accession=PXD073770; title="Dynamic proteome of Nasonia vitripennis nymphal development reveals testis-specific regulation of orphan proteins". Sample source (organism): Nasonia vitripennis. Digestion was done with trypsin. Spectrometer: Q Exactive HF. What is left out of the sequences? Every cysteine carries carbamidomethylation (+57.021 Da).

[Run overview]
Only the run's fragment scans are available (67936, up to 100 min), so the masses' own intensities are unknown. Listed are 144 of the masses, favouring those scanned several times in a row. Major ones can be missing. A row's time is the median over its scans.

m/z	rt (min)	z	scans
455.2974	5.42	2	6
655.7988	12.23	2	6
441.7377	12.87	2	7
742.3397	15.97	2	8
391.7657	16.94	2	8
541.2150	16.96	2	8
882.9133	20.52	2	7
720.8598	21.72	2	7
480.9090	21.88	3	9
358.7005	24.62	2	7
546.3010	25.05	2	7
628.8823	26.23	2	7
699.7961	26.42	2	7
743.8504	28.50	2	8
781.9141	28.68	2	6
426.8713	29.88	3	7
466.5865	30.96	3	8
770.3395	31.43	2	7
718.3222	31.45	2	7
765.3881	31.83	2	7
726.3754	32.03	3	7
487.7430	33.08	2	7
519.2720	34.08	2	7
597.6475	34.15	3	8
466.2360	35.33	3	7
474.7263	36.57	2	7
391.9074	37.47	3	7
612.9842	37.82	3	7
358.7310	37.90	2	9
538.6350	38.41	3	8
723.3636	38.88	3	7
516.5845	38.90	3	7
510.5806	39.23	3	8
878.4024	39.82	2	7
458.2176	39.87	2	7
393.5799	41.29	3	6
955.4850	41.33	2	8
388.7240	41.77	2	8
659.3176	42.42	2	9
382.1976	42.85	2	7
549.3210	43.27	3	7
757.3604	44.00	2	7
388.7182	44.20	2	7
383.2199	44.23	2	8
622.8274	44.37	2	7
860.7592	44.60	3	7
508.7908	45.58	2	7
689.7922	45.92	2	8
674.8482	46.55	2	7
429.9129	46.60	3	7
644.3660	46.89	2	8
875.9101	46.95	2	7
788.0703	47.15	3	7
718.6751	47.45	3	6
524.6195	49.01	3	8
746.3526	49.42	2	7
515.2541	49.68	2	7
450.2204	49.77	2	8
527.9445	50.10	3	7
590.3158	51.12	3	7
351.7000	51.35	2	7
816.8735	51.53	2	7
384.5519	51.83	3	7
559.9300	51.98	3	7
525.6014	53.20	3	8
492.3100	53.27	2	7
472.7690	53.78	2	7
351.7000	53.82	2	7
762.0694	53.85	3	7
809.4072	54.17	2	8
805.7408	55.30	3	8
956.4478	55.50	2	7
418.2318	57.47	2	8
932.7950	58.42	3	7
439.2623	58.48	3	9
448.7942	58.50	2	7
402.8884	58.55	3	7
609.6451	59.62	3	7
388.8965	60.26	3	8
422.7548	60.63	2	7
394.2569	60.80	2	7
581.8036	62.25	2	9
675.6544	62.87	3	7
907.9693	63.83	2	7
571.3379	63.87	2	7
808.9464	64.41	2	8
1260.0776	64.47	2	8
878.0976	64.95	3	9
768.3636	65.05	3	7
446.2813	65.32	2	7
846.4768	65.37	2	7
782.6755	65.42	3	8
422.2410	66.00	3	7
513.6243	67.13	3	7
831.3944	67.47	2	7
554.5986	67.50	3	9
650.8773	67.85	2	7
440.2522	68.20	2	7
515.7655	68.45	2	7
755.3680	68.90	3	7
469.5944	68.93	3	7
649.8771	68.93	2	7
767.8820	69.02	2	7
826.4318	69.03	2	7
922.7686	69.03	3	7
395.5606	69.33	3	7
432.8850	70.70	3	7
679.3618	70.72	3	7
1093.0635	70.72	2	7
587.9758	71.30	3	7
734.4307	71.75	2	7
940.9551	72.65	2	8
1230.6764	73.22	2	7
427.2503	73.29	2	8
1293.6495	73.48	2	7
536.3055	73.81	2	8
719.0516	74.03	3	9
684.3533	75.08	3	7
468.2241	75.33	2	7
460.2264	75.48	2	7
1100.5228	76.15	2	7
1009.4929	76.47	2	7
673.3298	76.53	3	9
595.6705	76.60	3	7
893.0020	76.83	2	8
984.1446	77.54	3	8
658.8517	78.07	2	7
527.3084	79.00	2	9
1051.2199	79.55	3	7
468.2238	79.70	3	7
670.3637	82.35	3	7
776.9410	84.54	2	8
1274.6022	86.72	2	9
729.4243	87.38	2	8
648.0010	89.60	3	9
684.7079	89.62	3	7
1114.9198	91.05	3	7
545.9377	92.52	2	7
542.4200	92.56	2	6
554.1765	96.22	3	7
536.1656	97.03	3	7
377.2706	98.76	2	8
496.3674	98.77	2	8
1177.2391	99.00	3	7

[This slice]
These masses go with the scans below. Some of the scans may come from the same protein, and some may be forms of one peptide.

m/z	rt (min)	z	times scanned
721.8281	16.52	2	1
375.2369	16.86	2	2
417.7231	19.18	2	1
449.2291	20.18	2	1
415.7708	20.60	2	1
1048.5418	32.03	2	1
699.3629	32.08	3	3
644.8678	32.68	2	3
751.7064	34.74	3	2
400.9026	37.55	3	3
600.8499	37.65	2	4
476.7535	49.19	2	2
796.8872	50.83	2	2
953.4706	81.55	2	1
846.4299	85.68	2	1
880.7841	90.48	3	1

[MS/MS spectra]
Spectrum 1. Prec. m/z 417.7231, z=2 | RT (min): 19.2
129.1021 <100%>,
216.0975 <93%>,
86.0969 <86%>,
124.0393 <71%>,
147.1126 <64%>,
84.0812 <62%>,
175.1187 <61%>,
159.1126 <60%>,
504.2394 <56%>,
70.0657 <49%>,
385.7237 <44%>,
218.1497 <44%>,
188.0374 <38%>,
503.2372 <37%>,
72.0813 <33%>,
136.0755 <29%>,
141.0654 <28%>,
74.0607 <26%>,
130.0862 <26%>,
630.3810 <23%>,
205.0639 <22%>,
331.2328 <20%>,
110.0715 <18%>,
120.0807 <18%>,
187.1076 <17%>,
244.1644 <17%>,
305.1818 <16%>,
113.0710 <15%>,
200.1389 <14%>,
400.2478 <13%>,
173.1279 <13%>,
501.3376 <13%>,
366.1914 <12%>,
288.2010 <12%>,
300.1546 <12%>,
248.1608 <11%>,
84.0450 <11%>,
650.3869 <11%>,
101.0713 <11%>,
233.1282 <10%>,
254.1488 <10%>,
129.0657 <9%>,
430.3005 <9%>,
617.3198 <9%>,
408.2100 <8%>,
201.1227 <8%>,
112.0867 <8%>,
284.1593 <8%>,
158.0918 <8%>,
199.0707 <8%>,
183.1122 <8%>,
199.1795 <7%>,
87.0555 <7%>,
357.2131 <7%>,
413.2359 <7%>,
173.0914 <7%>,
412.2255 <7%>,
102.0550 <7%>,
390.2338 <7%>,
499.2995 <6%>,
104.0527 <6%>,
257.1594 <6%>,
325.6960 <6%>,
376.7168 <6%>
Identified fragments: 147.1126 y1; 218.1497 y2; 331.2328 y3; 430.3005 y4; 501.3376 y5; 630.3810 y6; 205.0639 b2; 129.1021 y1-H2O; 130.0862 y1-NH3; 200.1389 y2-H2O; 201.1227 y2-NH3; 141.0654 b2-CH4SO; 385.7237 p-CH4SO++; 300.1546 internal-EAV; 413.2359 internal-EAVL; 72.0813 immonium V; 84.0450 immonium E-H2O; 84.0812 immonium K-NH3; 86.0969 immonium L/I; 102.0550 immonium E; 104.0527 immonium M
Sequence: GM[+15.9949]EAVLAK
Estimated confidence: 99%
From: NADP-dependent oxidoreductase domain-containing protein (A0A7M6UVA9)

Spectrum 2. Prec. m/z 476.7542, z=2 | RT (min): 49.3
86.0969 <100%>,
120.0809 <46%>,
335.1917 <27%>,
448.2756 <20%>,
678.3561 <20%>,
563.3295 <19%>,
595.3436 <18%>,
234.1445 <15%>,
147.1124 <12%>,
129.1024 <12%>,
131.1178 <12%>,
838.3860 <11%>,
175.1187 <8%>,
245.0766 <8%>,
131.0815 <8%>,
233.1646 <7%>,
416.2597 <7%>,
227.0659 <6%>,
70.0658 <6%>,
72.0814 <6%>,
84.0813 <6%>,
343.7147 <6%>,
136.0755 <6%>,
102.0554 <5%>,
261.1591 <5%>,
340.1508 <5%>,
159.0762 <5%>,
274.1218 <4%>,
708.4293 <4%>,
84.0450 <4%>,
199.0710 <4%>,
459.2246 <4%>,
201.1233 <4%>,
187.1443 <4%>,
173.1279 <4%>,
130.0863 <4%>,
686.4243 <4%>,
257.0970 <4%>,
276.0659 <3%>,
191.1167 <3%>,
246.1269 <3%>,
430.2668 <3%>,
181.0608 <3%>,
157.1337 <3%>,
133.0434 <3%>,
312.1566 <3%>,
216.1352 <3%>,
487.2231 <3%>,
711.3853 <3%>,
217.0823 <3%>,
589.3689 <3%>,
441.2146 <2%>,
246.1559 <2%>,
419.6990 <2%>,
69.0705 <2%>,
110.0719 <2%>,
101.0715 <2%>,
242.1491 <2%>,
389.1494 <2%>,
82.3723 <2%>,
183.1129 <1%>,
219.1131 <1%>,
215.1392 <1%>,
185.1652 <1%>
Identified fragments: 147.1124 y1; 234.1445 y2; 335.1917 y3; 448.2756 y4; 595.3436 y5; 708.4293 y6; 245.0766 b2; 129.1024 y1-H2O; 130.0863 y1-NH3; 216.1352 y2-H2O; 430.2668 y4-H2O; 227.0659 b2-H2O; 340.1508 b3-H2O; 102.0554 a1; 217.0823 a2; 187.1443 internal-IT-CO; 215.1392 internal-IT; 233.1646 internal-LF-CO; 261.1591 internal-LF; 84.0450 immonium E-H2O; 84.0813 immonium K-NH3; 86.0969 immonium L/I; 120.0809 immonium F
Sequence: EDLFITSK
Estimated confidence: 50%
Runners-up: EDIFITSK - 50%
These differ only by I and L, which have the same mass.
From: NADP-dependent oxidoreductase domain-containing protein (A0A7M6UVA9)

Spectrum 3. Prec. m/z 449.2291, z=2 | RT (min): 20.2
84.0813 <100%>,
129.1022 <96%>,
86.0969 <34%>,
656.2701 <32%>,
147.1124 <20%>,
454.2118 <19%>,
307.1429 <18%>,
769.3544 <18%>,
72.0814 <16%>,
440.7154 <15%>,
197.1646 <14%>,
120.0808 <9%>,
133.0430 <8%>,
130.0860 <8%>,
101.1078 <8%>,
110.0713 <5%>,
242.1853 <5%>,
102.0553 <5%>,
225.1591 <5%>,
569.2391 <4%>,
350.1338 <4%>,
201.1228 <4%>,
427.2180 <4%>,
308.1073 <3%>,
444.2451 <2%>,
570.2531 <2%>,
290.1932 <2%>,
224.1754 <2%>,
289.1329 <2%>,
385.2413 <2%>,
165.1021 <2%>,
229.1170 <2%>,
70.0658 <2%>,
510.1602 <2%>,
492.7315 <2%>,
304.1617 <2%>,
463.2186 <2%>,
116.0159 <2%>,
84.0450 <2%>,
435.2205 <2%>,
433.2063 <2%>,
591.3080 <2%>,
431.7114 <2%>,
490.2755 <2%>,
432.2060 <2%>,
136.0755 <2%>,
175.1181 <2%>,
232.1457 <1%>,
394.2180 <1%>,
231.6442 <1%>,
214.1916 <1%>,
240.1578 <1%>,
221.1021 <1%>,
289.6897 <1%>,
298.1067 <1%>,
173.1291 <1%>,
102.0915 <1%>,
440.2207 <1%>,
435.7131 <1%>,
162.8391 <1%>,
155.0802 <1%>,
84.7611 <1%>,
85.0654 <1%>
Identified fragments: 147.1124 y1; 307.1429 y2; 454.2118 y3; 569.2391 y4; 656.2701 y5; 769.3544 y6; 242.1853 b2; 444.2451 b4; 591.3080 b5; 129.1022 y1-H2O; 130.0860 y1-NH3; 289.1329 y2-H2O; 224.1754 b2-H2O; 225.1591 b2-NH3; 427.2180 b4-NH3; 101.1078 a1; 214.1916 a2; 440.2207 p-H2O++; 440.7154 p-NH3++; 173.1291 internal-LS-CO; 201.1228 internal-LS; 308.1073 internal-FC; 350.1338 internal-SDF; 463.2186 internal-LSDF; 84.0813 immonium K-NH3; 86.0969 immonium L/I; 120.0808 immonium F; 133.0430 immonium C(cam)
Sequence: KLSDFCK
Estimated confidence: 99%
From: NADP-dependent oxidoreductase domain-containing protein (A0A7M6UVA9)

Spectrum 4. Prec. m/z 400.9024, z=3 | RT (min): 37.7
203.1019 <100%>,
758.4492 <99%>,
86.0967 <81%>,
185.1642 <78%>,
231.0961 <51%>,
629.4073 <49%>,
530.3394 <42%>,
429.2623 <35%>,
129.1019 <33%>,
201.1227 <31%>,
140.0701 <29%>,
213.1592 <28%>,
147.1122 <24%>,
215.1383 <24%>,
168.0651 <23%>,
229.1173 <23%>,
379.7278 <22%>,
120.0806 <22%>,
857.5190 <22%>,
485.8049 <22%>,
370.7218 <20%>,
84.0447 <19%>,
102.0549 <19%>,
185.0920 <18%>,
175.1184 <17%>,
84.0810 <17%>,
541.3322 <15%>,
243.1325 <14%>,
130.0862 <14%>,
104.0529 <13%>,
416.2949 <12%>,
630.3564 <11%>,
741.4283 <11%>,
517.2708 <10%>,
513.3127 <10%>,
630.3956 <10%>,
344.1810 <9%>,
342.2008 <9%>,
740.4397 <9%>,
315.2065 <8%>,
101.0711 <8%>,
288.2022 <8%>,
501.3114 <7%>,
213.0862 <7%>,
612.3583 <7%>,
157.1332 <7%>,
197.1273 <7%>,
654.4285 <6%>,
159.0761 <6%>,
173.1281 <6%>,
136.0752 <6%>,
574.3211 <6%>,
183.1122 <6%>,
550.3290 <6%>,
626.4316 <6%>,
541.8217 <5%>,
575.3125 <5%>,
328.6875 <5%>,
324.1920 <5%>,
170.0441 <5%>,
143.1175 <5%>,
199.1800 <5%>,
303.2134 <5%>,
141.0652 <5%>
Identified fragments: 147.1122 y1; 303.2134 y2; 416.2949 y3; 530.3394 y4; 629.4073 y5; 315.2065 y5++; 758.4492 y6; 379.7278 y6++; 857.5190 y7; 429.2623 y7++; 485.8049 y8++; 550.3290 y9++; 231.0961 b2; 344.1810 b3; 129.1019 y1-H2O; 130.0862 y1-NH3; 513.3127 y4-NH3; 740.4397 y6-H2O; 741.4283 y6-NH3; 370.7218 y6-H2O++; 213.0862 b2-H2O; 203.1019 a2; 185.1642 internal-LV-CO; 201.1227 internal-VE-CO; 213.1592 internal-LV; 215.1383 internal-EL-CO; 229.1173 internal-VE; 243.1325 internal-EL; 324.1920 internal-ELV-H2O; 342.2008 internal-ELV; 84.0447 immonium E-H2O; 84.0810 immonium K-NH3; 86.0967 immonium L/I; 102.0549 immonium E
Sequence: TELVEVNLRK
Estimated confidence: 99%
From: NADP-dependent oxidoreductase domain-containing protein (A0A7M6UVA9)

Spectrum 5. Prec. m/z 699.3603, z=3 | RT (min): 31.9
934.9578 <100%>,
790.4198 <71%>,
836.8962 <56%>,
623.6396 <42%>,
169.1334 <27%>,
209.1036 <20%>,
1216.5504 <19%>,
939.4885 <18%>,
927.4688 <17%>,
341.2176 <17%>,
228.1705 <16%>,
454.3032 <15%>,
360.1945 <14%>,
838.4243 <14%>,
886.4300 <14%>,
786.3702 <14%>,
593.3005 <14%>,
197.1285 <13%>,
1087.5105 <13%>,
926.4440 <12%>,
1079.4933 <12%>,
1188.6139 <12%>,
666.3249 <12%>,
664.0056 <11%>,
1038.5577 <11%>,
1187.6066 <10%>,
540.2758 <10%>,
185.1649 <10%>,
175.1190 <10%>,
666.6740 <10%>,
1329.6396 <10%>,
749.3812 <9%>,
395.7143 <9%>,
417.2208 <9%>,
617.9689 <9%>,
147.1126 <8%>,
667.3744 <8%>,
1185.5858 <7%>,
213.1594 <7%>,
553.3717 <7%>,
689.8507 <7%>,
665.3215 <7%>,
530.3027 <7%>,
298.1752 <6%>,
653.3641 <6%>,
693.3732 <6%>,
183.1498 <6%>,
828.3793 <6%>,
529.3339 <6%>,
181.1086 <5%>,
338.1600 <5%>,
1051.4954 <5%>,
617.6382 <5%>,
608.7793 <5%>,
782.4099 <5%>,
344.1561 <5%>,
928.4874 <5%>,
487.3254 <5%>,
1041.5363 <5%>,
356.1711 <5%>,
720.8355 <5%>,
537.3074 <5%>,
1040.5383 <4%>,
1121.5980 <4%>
Identified fragments: 175.1190 y1; 417.2208 y3; 530.3027 y4; 693.3732 y5; 790.4198 y6; 395.7143 y6++; 1087.5105 y8; 1216.5504 y9; 608.7793 y9++; 1329.6396 y10; 665.3215 y10++; 786.3702 y12++; 836.8962 y13++; 886.4300 y14++; 934.9578 y15++; 623.6396 y15+++; 228.1705 b2; 720.8355 y11-NH3++; 828.3793 y13-NH3++; 926.4440 y15-NH3++; 169.1334 internal-PV-CO; 197.1285 internal-PV; 298.1752 internal-PVT; 344.1561 internal-TNQ; 540.2758 internal-PVTNQ; 653.3641 internal-PVTNQI
Sequence: VKPVTNQIECHPYLNQR
Estimated confidence: 99%
From: NADP-dependent oxidoreductase domain-containing protein (A0A7M6UVA9)
Likely co-fragmented peptide: VIM[+15.9949]VTGDHPITAK, charge 2, m/z 699.37; its peaks: 147.1126 y1; 213.1594 b2; 360.1945 b3; 529.3339 y5; 939.4885 y9; 1038.5577 y10; 1185.5858 y11

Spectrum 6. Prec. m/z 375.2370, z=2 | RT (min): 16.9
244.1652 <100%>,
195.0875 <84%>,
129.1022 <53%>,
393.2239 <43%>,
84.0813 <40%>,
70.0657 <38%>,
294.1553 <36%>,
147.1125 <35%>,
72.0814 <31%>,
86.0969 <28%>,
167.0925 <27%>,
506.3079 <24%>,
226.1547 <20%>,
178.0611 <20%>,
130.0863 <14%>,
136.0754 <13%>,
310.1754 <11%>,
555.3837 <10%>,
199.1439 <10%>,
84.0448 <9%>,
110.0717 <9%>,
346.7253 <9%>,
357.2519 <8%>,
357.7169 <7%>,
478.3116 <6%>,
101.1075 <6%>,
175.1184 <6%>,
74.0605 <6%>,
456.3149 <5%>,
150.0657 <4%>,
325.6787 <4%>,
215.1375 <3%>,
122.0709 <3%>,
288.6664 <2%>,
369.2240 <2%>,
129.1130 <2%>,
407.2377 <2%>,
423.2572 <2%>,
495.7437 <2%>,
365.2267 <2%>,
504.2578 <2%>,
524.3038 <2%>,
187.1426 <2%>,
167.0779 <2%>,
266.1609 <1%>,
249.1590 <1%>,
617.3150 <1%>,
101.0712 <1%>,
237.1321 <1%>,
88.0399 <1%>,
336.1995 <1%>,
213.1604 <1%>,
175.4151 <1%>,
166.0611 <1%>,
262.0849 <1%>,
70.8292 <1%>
Identified fragments: 147.1125 y1; 244.1652 y2; 357.2519 y3; 456.3149 y4; 555.3837 y5; 346.7253 y6++; 195.0875 b2; 294.1553 b3; 393.2239 b4; 506.3079 b5; 129.1022 y1-H2O; 130.0863 y1-NH3; 226.1547 y2-H2O; 167.0925 a2; 266.1609 a3; 365.2267 a4; 478.3116 a5; 199.1439 internal-VV; 213.1604 internal-VI; 237.1321 internal-HV; 336.1995 internal-HVV; 70.0657 immonium P; 72.0814 immonium V; 84.0813 immonium K-NH3; 86.0969 immonium L/I; 101.1075 immonium K; 110.0717 immonium H
Sequence: GHVVIPK
Estimated confidence: 99%
From: NADP-dependent oxidoreductase domain-containing protein (A0A7M6UVA9)

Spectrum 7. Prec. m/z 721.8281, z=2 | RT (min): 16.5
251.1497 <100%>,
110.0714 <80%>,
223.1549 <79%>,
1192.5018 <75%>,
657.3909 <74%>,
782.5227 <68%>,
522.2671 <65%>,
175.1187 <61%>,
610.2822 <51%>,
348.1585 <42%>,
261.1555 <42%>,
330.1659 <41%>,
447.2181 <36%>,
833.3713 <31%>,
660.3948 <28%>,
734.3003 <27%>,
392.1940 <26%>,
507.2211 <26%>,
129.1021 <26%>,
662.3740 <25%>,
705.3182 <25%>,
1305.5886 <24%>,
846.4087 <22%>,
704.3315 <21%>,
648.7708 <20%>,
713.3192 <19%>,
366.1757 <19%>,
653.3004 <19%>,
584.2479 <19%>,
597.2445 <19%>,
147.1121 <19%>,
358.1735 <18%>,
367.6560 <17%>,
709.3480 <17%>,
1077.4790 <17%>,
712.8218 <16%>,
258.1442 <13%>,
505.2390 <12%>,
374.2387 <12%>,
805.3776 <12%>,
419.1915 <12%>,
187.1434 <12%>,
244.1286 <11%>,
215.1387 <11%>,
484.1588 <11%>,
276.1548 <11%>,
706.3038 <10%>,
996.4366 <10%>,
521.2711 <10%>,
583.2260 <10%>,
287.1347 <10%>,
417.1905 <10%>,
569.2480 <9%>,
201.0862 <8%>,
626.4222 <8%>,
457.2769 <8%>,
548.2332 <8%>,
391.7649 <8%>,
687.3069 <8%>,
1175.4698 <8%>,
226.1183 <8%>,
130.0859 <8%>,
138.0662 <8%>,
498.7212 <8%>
Identified fragments: 147.1121 y1; 276.1548 y2; 447.2181 y4; 610.2822 y5; 709.3480 y6; 846.4087 y7; 1077.4790 y9; 1192.5018 y10; 1305.5886 y11; 653.3004 y11++; 251.1497 b2; 366.1757 b3; 597.2445 b5; 734.3003 b6; 367.6560 b6++; 833.3713 b7; 417.1905 b7++; 996.4366 b8; 498.7212 b8++; 584.2479 b10++; 648.7708 b11++; 129.1021 y1-H2O; 130.0859 y1-NH3; 258.1442 y2-H2O; 1175.4698 y10-NH3; 223.1549 a2; 569.2480 a5; 706.3038 a6; 805.3776 a7; 712.8218 p-H2O++; 713.3192 p-NH3++; 484.1588 internal-DCAH; 110.0714 immonium H
Sequence: HLDCAHVYGNEK
Estimated confidence: 99%
From: NADP-dependent oxidoreductase domain-containing protein (A0A7M6UVA9)

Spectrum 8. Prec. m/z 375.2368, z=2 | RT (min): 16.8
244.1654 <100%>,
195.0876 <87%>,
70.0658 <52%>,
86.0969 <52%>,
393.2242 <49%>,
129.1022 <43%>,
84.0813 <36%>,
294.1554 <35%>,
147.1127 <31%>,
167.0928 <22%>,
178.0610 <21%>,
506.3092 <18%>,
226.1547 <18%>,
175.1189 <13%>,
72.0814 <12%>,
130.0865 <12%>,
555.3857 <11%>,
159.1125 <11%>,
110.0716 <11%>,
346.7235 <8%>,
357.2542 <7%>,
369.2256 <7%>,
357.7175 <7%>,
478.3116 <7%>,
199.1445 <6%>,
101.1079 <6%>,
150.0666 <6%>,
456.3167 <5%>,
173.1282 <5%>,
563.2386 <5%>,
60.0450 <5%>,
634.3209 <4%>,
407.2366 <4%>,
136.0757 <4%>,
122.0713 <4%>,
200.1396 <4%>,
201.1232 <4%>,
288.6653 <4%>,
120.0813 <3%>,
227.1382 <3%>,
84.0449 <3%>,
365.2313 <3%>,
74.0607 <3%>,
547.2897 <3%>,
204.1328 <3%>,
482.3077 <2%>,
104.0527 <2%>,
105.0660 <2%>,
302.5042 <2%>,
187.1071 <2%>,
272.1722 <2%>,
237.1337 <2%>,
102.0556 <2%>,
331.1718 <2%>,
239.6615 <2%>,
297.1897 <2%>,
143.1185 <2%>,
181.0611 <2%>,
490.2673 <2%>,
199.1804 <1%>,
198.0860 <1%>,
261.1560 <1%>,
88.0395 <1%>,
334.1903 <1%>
Same precursor as scan 6 and at about the same time. Recurring here: that scan's b3, b4, b5, y1, y2, y4, y5 and y6++.
Identified fragments: 147.1127 y1; 244.1654 y2; 456.3167 y4; 555.3857 y5; 346.7235 y6++; 195.0876 b2; 294.1554 b3; 393.2242 b4; 506.3092 b5; 129.1022 y1-H2O; 130.0865 y1-NH3; 226.1547 y2-H2O; 227.1382 y2-NH3; 167.0928 a2; 365.2313 a4; 478.3116 a5; 199.1445 internal-VV; 237.1337 internal-HV; 70.0658 immonium P; 72.0814 immonium V; 84.0813 immonium K-NH3; 86.0969 immonium L/I; 101.1079 immonium K; 110.0716 immonium H
Sequence: GHVVIPK
Estimated confidence: 99%
From: NADP-dependent oxidoreductase domain-containing protein (A0A7M6UVA9)

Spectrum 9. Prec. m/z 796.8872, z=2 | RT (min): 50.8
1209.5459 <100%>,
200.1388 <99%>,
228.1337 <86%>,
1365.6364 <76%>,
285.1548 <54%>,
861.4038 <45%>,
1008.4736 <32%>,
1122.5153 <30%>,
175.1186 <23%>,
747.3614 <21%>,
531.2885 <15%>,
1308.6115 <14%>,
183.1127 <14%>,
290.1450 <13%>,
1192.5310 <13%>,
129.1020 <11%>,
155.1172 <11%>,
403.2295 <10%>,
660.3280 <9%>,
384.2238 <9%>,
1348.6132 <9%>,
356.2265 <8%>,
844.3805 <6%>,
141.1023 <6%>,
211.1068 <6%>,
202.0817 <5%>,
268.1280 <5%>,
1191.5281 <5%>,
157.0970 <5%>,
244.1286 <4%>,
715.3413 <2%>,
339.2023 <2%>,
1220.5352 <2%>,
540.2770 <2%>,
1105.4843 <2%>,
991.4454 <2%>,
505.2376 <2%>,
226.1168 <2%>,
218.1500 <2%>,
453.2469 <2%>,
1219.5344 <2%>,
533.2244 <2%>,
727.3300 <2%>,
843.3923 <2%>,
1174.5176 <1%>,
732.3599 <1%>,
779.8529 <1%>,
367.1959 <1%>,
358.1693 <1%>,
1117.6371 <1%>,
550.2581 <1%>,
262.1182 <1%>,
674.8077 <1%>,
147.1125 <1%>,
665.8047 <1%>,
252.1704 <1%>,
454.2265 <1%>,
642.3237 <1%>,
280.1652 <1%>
Identified fragments: 175.1186 y1; 290.1450 y2; 403.2295 y3; 531.2885 y4; 660.3280 y5; 747.3614 y6; 861.4038 y7; 1008.4736 y8; 1122.5153 y9; 1209.5459 y10; 1308.6115 y11; 1365.6364 y12; 228.1337 b2; 285.1548 b3; 384.2238 b4; 732.3599 b7; 642.3237 y5-H2O; 843.3923 y7-H2O; 844.3805 y7-NH3; 991.4454 y8-NH3; 1105.4843 y9-NH3; 1191.5281 y10-H2O; 1192.5310 y10-NH3; 1348.6132 y12-NH3; 674.8077 y12-NH3++; 211.1068 b2-NH3; 268.1280 b3-NH3; 367.1959 b4-NH3; 453.2469 b5-H2O; 454.2265 b5-NH3; 715.3413 b7-NH3; 200.1388 a2; 356.2265 a4; 129.1020 internal-GV-CO; 157.0970 internal-GV; 202.0817 internal-SN; 226.1168 internal-GVS-H2O; 244.1286 internal-GVS; 262.1182 internal-NF; 358.1693 internal-GVSN
Sequence: NIGVSNFNSEQIDR
Estimated confidence: 99%
From: NADP-dependent oxidoreductase domain-containing protein (A0A7M6UVA9)

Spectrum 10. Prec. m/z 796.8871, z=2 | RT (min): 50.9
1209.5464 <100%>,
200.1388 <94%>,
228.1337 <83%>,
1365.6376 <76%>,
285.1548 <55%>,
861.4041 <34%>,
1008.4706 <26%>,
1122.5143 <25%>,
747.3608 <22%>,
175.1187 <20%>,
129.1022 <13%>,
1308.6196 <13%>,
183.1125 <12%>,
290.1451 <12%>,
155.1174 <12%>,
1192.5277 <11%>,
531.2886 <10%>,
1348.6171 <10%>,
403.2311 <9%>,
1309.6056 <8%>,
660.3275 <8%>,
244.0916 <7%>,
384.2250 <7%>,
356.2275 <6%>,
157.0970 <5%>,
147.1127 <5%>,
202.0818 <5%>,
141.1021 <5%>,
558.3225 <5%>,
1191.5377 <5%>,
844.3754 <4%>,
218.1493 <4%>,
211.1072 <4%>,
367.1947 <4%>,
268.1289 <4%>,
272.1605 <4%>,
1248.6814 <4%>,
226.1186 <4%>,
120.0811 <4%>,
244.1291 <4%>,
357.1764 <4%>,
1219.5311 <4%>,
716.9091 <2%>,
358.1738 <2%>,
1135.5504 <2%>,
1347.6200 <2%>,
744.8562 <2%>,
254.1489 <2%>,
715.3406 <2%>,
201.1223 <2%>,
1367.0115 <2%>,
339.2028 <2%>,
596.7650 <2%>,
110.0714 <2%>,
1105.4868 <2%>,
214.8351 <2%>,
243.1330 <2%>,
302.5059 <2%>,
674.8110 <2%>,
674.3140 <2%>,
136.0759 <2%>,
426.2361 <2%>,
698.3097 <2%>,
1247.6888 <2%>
Same precursor as scan 9 and at about the same time. The peaks in common include scan 9's y5, y6, y7, y8, y9, y10, y11 and y12.
Identified fragments: 175.1187 y1; 290.1451 y2; 403.2311 y3; 531.2886 y4; 660.3275 y5; 747.3608 y6; 861.4041 y7; 1008.4706 y8; 1122.5143 y9; 1209.5464 y10; 1308.6196 y11; 1365.6376 y12; 228.1337 b2; 285.1548 b3; 384.2250 b4; 844.3754 y7-NH3; 1105.4868 y9-NH3; 1191.5377 y10-H2O; 1192.5277 y10-NH3; 596.7650 y10-NH3++; 1347.6200 y12-H2O; 1348.6171 y12-NH3; 674.3140 y12-H2O++; 674.8110 y12-NH3++; 211.1072 b2-NH3; 268.1289 b3-NH3; 367.1947 b4-NH3; 715.3406 b7-NH3; 200.1388 a2; 356.2275 a4; 129.1022 internal-GV-CO; 157.0970 internal-GV; 202.0818 internal-SN; 226.1186 internal-GVS-H2O; 244.1291 internal-GVS; 357.1764 internal-QID; 358.1738 internal-GVSN; 120.0811 immonium F
Sequence: NIGVSNFNSEQIDR
Estimated confidence: 99%
From: NADP-dependent oxidoreductase domain-containing protein (A0A7M6UVA9)

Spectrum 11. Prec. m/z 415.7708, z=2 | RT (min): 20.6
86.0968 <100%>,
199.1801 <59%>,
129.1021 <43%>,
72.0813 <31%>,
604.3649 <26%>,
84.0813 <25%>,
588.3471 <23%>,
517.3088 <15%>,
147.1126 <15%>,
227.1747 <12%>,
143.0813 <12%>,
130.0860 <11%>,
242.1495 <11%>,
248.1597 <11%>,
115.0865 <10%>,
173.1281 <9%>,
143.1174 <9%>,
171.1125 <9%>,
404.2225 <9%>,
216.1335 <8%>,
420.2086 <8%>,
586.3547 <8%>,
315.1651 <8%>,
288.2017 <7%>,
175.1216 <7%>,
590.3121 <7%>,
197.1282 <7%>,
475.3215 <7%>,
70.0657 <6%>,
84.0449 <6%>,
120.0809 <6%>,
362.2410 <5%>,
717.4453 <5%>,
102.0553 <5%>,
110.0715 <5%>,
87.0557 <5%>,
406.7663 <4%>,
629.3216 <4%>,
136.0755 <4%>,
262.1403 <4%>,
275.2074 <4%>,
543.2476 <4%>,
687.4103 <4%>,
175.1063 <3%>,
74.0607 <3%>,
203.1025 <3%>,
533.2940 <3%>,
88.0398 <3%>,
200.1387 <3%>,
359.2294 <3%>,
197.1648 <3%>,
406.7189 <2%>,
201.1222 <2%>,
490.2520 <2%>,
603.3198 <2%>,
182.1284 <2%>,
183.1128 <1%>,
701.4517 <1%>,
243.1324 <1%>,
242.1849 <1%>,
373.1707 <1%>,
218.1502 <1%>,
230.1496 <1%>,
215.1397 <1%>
Identified fragments: 147.1126 y1; 275.2074 y2; 362.2410 y3; 475.3215 y4; 604.3649 y5; 717.4453 y6; 359.2294 y6++; 227.1747 b2; 129.1021 y1-H2O; 130.0860 y1-NH3; 586.3547 y5-H2O; 199.1801 a2; 406.7663 p-H2O++; 173.1281 internal-LS-CO; 183.1128 internal-LS-H2O; 201.1222 internal-LS; 215.1397 internal-IE-CO; 216.1335 internal-SK; 243.1324 internal-IE; 84.0449 immonium E-H2O; 84.0813 immonium K-NH3; 86.0968 immonium L/I; 102.0553 immonium E
Sequence: LIELSKK
Estimated confidence: 90%
Runners-up: LLELSKK - 5%
These differ only by I and L, which have the same mass.
From: NADP-dependent oxidoreductase domain-containing protein (A0A7M6UVA9)
Likely co-fragmented peptide: AAVAITQR, charge 2, m/z 415.25; its peaks: 143.0813 b2; 242.1495 b3; 404.2225 y3; 517.3088 y4; 588.3471 y5; 687.4103 y6

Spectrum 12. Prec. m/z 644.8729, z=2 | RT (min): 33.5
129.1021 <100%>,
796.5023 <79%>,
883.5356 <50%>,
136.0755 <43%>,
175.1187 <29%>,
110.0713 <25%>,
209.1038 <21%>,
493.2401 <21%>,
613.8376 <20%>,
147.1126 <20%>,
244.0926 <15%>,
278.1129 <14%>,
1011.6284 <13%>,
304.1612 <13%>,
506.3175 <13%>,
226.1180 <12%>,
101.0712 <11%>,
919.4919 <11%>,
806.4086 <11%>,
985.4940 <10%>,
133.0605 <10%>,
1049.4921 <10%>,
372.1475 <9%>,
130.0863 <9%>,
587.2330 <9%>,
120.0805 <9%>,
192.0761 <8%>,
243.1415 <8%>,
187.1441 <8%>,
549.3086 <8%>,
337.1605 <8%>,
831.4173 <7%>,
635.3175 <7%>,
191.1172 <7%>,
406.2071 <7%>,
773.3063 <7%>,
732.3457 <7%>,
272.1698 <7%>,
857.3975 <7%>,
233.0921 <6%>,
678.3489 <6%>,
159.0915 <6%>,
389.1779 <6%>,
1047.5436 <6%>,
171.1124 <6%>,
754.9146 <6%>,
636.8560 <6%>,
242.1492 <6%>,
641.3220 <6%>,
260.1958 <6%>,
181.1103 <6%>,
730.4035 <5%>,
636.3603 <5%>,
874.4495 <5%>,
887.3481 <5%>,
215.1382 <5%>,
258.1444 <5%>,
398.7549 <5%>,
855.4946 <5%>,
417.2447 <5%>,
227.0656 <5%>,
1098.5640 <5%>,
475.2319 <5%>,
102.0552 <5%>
Identified fragments: 175.1187 y1; 796.5023 y7; 398.7549 y7++; 883.5356 y8; 1011.6284 y9; 506.3175 y9++; 278.1129 b2; 406.2071 b3; 493.2401 b4; 389.1779 b3-NH3; 475.2319 b4-H2O; 636.3603 p-NH3++; 101.0712 immonium Q; 136.0755 immonium Y; 636.8560 p-NH3++ isotope
Sequence: YNKSPGQILLR
Estimated confidence: 40%
Runners-up: YNKSPAQVLIR - 25%
More than one peptide fits the precursor and some of the fragments.
Likely co-fragmented peptide: KLAM[+15.9949]VEADLER, charge 2, m/z 645.84; its peaks: 304.1612 y2; 417.2447 y3; 732.3457 y6; 831.4173 y7; 1049.4921 y9

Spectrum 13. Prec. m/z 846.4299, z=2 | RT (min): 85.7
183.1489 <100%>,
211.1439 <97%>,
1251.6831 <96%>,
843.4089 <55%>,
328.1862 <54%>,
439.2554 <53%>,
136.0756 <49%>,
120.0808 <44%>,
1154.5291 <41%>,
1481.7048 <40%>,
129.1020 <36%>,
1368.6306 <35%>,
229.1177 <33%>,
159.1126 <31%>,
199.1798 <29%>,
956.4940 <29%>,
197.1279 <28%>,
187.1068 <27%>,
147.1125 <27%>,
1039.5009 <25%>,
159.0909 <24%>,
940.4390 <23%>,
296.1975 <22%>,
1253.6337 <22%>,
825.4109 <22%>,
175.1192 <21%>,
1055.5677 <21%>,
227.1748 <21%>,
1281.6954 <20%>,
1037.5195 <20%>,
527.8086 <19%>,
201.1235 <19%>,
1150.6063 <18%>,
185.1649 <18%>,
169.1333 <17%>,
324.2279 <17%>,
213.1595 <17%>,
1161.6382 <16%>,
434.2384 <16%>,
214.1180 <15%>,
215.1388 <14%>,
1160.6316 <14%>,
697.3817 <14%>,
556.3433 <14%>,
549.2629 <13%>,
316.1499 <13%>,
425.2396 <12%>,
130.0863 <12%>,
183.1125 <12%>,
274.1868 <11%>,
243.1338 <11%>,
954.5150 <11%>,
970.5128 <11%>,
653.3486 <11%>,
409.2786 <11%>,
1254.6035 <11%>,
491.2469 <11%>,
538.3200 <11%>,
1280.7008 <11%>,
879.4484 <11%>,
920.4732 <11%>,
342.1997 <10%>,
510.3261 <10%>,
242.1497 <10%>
Identified fragments: 147.1125 y1; 434.2384 y3; 549.2629 y4; 825.4109 y6; 940.4390 y7; 1039.5009 y8; 1154.5291 y9; 1368.6306 y11; 1481.7048 y12; 211.1439 b2; 324.2279 b3; 439.2554 b4; 538.3200 b5; 653.3486 b6; 129.1020 y1-H2O; 130.0863 y1-NH3; 183.1489 a2; 510.3261 a5; 328.1862 internal-LDV; 342.1997 internal-LLD; 491.2469 internal-VDYL; 136.0756 immonium Y; 159.0909 immonium W
Sequence: PLLDVDVDYLDTWK
Estimated confidence: 99%
From: NADP-dependent oxidoreductase domain-containing protein (A0A7M6UVA9)

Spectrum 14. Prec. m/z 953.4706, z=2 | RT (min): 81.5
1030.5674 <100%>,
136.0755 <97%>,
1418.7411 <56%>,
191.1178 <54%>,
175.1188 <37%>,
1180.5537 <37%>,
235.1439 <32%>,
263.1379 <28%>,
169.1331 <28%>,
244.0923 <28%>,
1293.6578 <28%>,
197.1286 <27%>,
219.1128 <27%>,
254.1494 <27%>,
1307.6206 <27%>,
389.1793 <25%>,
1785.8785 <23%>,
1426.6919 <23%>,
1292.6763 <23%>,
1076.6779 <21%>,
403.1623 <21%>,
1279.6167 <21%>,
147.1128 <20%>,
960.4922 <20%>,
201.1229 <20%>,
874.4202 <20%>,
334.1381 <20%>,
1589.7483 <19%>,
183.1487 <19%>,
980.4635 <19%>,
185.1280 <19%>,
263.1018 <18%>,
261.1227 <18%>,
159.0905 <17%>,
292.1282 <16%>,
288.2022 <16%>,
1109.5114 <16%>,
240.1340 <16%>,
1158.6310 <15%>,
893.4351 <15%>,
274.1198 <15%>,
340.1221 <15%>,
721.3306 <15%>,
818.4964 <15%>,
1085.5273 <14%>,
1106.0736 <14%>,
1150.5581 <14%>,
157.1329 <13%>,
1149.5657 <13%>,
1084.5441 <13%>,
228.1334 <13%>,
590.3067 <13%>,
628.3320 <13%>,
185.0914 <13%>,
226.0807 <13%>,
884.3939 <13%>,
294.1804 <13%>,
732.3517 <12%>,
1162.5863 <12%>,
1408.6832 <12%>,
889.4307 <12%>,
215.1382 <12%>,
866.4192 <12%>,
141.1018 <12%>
Identified fragments: nothing assigned
Sequence: unknown

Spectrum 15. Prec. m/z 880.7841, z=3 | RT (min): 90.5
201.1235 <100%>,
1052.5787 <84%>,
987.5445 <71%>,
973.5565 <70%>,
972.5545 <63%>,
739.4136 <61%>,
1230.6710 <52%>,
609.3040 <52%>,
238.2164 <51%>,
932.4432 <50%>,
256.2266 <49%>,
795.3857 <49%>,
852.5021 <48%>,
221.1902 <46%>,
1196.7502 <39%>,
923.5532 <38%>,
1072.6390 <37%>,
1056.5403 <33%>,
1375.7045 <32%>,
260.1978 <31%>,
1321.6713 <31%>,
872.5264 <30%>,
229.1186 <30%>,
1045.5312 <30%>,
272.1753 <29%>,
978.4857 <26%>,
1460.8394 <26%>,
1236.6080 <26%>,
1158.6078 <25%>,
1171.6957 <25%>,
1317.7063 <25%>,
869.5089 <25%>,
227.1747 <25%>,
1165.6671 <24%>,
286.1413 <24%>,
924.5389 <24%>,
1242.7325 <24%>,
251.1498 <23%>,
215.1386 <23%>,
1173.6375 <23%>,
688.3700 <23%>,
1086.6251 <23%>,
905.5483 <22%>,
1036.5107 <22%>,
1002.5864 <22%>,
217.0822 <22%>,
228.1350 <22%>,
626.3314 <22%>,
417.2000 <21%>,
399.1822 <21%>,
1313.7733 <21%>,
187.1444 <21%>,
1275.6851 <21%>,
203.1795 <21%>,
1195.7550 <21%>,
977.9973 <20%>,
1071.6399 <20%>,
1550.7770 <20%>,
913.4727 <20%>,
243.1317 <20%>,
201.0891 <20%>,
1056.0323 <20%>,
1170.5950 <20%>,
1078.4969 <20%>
Identified fragments: 609.3040 y5; 795.3857 y6; 932.4432 y7; 1045.5312 y8; 1158.6078 y9; 1321.6713 y10; 913.4727 y14++; 977.9973 y15++; 1056.0323 y17++; 201.1235 b2; 417.2000 b4; 978.4857 b9; 399.1822 b4-H2O; 286.1413 internal-DLG; 1056.5403 y17++ isotope
Sequence: SLTDLGVEYLDLYLIHWPMAYK
Estimated confidence: 99%
From: NADP-dependent oxidoreductase domain-containing protein (A0A7M6UVA9)

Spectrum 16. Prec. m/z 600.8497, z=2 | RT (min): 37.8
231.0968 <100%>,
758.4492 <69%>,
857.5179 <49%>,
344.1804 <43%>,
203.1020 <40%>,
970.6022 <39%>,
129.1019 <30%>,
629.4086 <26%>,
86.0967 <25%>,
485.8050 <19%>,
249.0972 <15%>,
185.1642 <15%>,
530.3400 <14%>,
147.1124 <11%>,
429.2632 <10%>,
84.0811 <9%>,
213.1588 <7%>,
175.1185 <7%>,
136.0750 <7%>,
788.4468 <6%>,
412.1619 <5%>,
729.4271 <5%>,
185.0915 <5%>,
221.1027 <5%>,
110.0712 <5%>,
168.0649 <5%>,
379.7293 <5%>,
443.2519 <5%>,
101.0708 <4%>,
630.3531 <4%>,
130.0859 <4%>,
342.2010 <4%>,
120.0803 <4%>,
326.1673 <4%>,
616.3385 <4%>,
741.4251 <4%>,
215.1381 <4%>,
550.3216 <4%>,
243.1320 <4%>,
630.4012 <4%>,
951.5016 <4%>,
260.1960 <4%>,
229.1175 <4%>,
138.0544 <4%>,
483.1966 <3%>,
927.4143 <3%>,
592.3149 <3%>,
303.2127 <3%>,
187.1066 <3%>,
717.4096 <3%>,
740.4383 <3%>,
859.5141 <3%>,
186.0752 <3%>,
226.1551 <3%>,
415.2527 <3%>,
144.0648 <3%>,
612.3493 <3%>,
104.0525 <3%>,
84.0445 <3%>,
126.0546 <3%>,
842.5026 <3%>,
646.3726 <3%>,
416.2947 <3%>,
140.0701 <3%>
Same neutral mass as scan 4, at another charge and at about the same time. Shared peaks include that scan's y4, y5, y6, y6++, y7, y7++, y8++ and y9++.
Identified fragments: 147.1124 y1; 303.2127 y2; 416.2947 y3; 530.3400 y4; 629.4086 y5; 758.4492 y6; 379.7293 y6++; 857.5179 y7; 429.2632 y7++; 970.6022 y8; 485.8050 y8++; 550.3216 y9++; 231.0968 b2; 344.1804 b3; 443.2519 b4; 129.1019 y1-H2O; 130.0859 y1-NH3; 740.4383 y6-H2O; 741.4251 y6-NH3; 326.1673 b3-H2O; 203.1020 a2; 415.2527 a4; 185.1642 internal-LV-CO; 213.1588 internal-LV; 215.1381 internal-EL-CO; 229.1175 internal-VE; 243.1320 internal-EL; 342.2010 internal-ELV; 84.0445 immonium E-H2O; 84.0811 immonium K-NH3; 86.0967 immonium L/I
Sequence: TELVEVNLRK
Estimated confidence: 99%
From: NADP-dependent oxidoreductase domain-containing protein (A0A7M6UVA9)

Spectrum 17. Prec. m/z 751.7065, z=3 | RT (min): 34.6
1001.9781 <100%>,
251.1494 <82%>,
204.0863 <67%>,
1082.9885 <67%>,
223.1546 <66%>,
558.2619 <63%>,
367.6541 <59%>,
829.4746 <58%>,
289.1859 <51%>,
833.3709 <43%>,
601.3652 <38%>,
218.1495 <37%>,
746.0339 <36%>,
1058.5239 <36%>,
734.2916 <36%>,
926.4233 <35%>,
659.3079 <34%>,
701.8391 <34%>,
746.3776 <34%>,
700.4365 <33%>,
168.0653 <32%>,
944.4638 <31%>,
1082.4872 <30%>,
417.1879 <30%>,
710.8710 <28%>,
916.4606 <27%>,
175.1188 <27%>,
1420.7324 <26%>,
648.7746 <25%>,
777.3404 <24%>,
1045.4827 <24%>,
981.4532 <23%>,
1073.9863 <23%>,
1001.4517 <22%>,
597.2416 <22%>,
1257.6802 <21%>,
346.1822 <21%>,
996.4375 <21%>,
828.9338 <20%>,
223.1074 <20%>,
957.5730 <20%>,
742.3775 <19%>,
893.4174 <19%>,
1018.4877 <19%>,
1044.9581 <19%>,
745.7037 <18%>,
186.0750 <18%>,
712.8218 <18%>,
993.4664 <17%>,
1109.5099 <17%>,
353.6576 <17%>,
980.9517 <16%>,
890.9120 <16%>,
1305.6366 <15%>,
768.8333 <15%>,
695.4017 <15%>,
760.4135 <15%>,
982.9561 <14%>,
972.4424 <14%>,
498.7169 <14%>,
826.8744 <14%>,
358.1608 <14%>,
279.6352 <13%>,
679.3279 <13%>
Relative to scan 7, this peptide measures about 810.46 Da heavier. Shared peaks include scan 7's b5, b6, b6++, b7, b7++, b8, b8++ and b11++. Shifted by that mass, divided by the ion's charge: that scan's y1 to 957.5730 (y10 here), y4 to 1257.6802 (y13 here), y5 to 1420.7324 (y14 here), y11++ to 1058.5239 (y20++ here).
Identified fragments: 218.1495 y2; 289.1859 y3; 601.3652 y7; 700.4365 y8; 829.4746 y9; 957.5730 y10; 1257.6802 y13; 1420.7324 y14; 710.8710 y14++; 760.4135 y15++; 828.9338 y16++; 944.4638 y18++; 1001.9781 y19++; 1058.5239 y20++; 251.1494 b2; 597.2416 b5; 734.2916 b6; 367.6541 b6++; 833.3709 b7; 417.1879 b7++; 996.4375 b8; 498.7169 b8++; 648.7746 b11++; 712.8218 b12++; 777.3404 b13++; 826.8744 b14++; 890.9120 b16++; 926.4233 b17++; 982.9561 b18++; 1018.4877 b19++; 993.4664 y19-NH3++; 768.8333 b13-NH3++; 1045.4827 b20-NH3++; 223.1546 a2; 745.7037 p-H2O+++; 746.0339 p-NH3+++
Sequence: HLDCAHVYGNEKEVGAAIAAK
Estimated confidence: 99%
From: NADP-dependent oxidoreductase domain-containing protein (A0A7M6UVA9)

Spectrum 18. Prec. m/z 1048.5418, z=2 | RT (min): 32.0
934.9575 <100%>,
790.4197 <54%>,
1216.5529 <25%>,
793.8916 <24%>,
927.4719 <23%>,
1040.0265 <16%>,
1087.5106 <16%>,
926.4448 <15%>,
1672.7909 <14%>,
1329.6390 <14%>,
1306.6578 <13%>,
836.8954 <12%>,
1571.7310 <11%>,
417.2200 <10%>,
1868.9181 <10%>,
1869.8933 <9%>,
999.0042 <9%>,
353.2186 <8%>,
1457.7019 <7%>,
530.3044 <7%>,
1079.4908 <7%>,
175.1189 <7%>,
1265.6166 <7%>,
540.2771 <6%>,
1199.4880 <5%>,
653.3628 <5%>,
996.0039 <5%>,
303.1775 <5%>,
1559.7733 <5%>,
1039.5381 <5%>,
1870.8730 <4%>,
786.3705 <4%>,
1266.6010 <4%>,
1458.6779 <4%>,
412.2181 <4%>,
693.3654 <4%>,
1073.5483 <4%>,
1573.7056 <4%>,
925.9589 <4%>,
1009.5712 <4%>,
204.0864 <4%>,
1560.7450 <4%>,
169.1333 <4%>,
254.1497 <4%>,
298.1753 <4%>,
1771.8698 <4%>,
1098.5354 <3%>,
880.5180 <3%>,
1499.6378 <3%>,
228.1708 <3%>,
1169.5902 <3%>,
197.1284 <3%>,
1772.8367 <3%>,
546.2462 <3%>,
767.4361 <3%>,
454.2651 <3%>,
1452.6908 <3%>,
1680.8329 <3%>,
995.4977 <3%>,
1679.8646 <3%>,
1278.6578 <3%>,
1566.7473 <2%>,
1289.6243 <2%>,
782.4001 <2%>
The same neutral mass as scan 5, in a different charge state and at about the same time. The peaks in common include scan 5's y5, y6, y8, y9, y10, y12++, y13++ and y15++.
Identified fragments: 175.1189 y1; 303.1775 y2; 417.2200 y3; 530.3044 y4; 693.3654 y5; 790.4197 y6; 927.4719 y7; 1087.5106 y8; 1216.5529 y9; 1329.6390 y10; 1457.7019 y11; 1571.7310 y12; 786.3705 y12++; 1672.7909 y13; 836.8954 y13++; 1771.8698 y14; 1868.9181 y15; 934.9575 y15++; 999.0042 y16++; 228.1708 b2; 767.4361 b7; 880.5180 b8; 1009.5712 b9; 1169.5902 b10; 1306.6578 b11; 1566.7473 b13; 1679.8646 b14; 925.9589 y15-H2O++; 926.4448 y15-NH3++; 1289.6243 b11-NH3; 1278.6578 a11; 1039.5381 p-H2O++; 1040.0265 p-NH3++; 169.1333 internal-PV-CO; 197.1284 internal-PV; 298.1753 internal-PVT; 412.2181 internal-PVTN; 540.2771 internal-PVTNQ; 653.3628 internal-PVTNQI
Sequence: VKPVTNQIECHPYLNQR
Estimated confidence: 99%
From: NADP-dependent oxidoreductase domain-containing protein (A0A7M6UVA9)

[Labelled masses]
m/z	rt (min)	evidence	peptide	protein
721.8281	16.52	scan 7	HLDCAHVYGNEK	NADP-dependent oxidoreductase domain-containing protein (A0A7M6UVA9)
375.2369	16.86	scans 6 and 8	GHVVIPK	NADP-dependent oxidoreductase domain-containing protein (A0A7M6UVA9)
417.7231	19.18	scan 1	GM[+15.9949]EAVLAK	NADP-dependent oxidoreductase domain-containing protein (A0A7M6UVA9)
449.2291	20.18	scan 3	KLSDFCK	NADP-dependent oxidoreductase domain-containing protein (A0A7M6UVA9)
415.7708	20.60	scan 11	LIELSKK	NADP-dependent oxidoreductase domain-containing protein (A0A7M6UVA9)
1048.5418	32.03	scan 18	VKPVTNQIECHPYLNQR	NADP-dependent oxidoreductase domain-containing protein (A0A7M6UVA9)
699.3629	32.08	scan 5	VKPVTNQIECHPYLNQR	NADP-dependent oxidoreductase domain-containing protein (A0A7M6UVA9)
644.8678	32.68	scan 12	YNKSPGQILLR (only a guess)	-
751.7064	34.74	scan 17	HLDCAHVYGNEKEVGAAIAAK	NADP-dependent oxidoreductase domain-containing protein (A0A7M6UVA9)
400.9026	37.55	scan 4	TELVEVNLRK	NADP-dependent oxidoreductase domain-containing protein (A0A7M6UVA9)
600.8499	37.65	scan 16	TELVEVNLRK	NADP-dependent oxidoreductase domain-containing protein (A0A7M6UVA9)
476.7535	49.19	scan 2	EDLFITSK (I or L uncertain)	NADP-dependent oxidoreductase domain-containing protein (A0A7M6UVA9)
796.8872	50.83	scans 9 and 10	NIGVSNFNSEQIDR	NADP-dependent oxidoreductase domain-containing protein (A0A7M6UVA9)
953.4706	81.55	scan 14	unknown	-
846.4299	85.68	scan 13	PLLDVDVDYLDTWK	NADP-dependent oxidoreductase domain-containing protein (A0A7M6UVA9)
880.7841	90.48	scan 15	SLTDLGVEYLDLYLIHWPMAYK	NADP-dependent oxidoreductase domain-containing protein (A0A7M6UVA9)

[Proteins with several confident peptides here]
- Scans 1, 2, 3, 4, 5, 6, 7, 8, 9, 10, 11, 13, 15, 16, 17 and 18: 12 peptides of NADP-dependent oxidoreductase domain-containing protein (A0A7M6UVA9). These scans cover residues 45-65, 74-81, 89-120, 134-155, 160-173, 180-203, 236-242 and 259-265 of its 318 residues.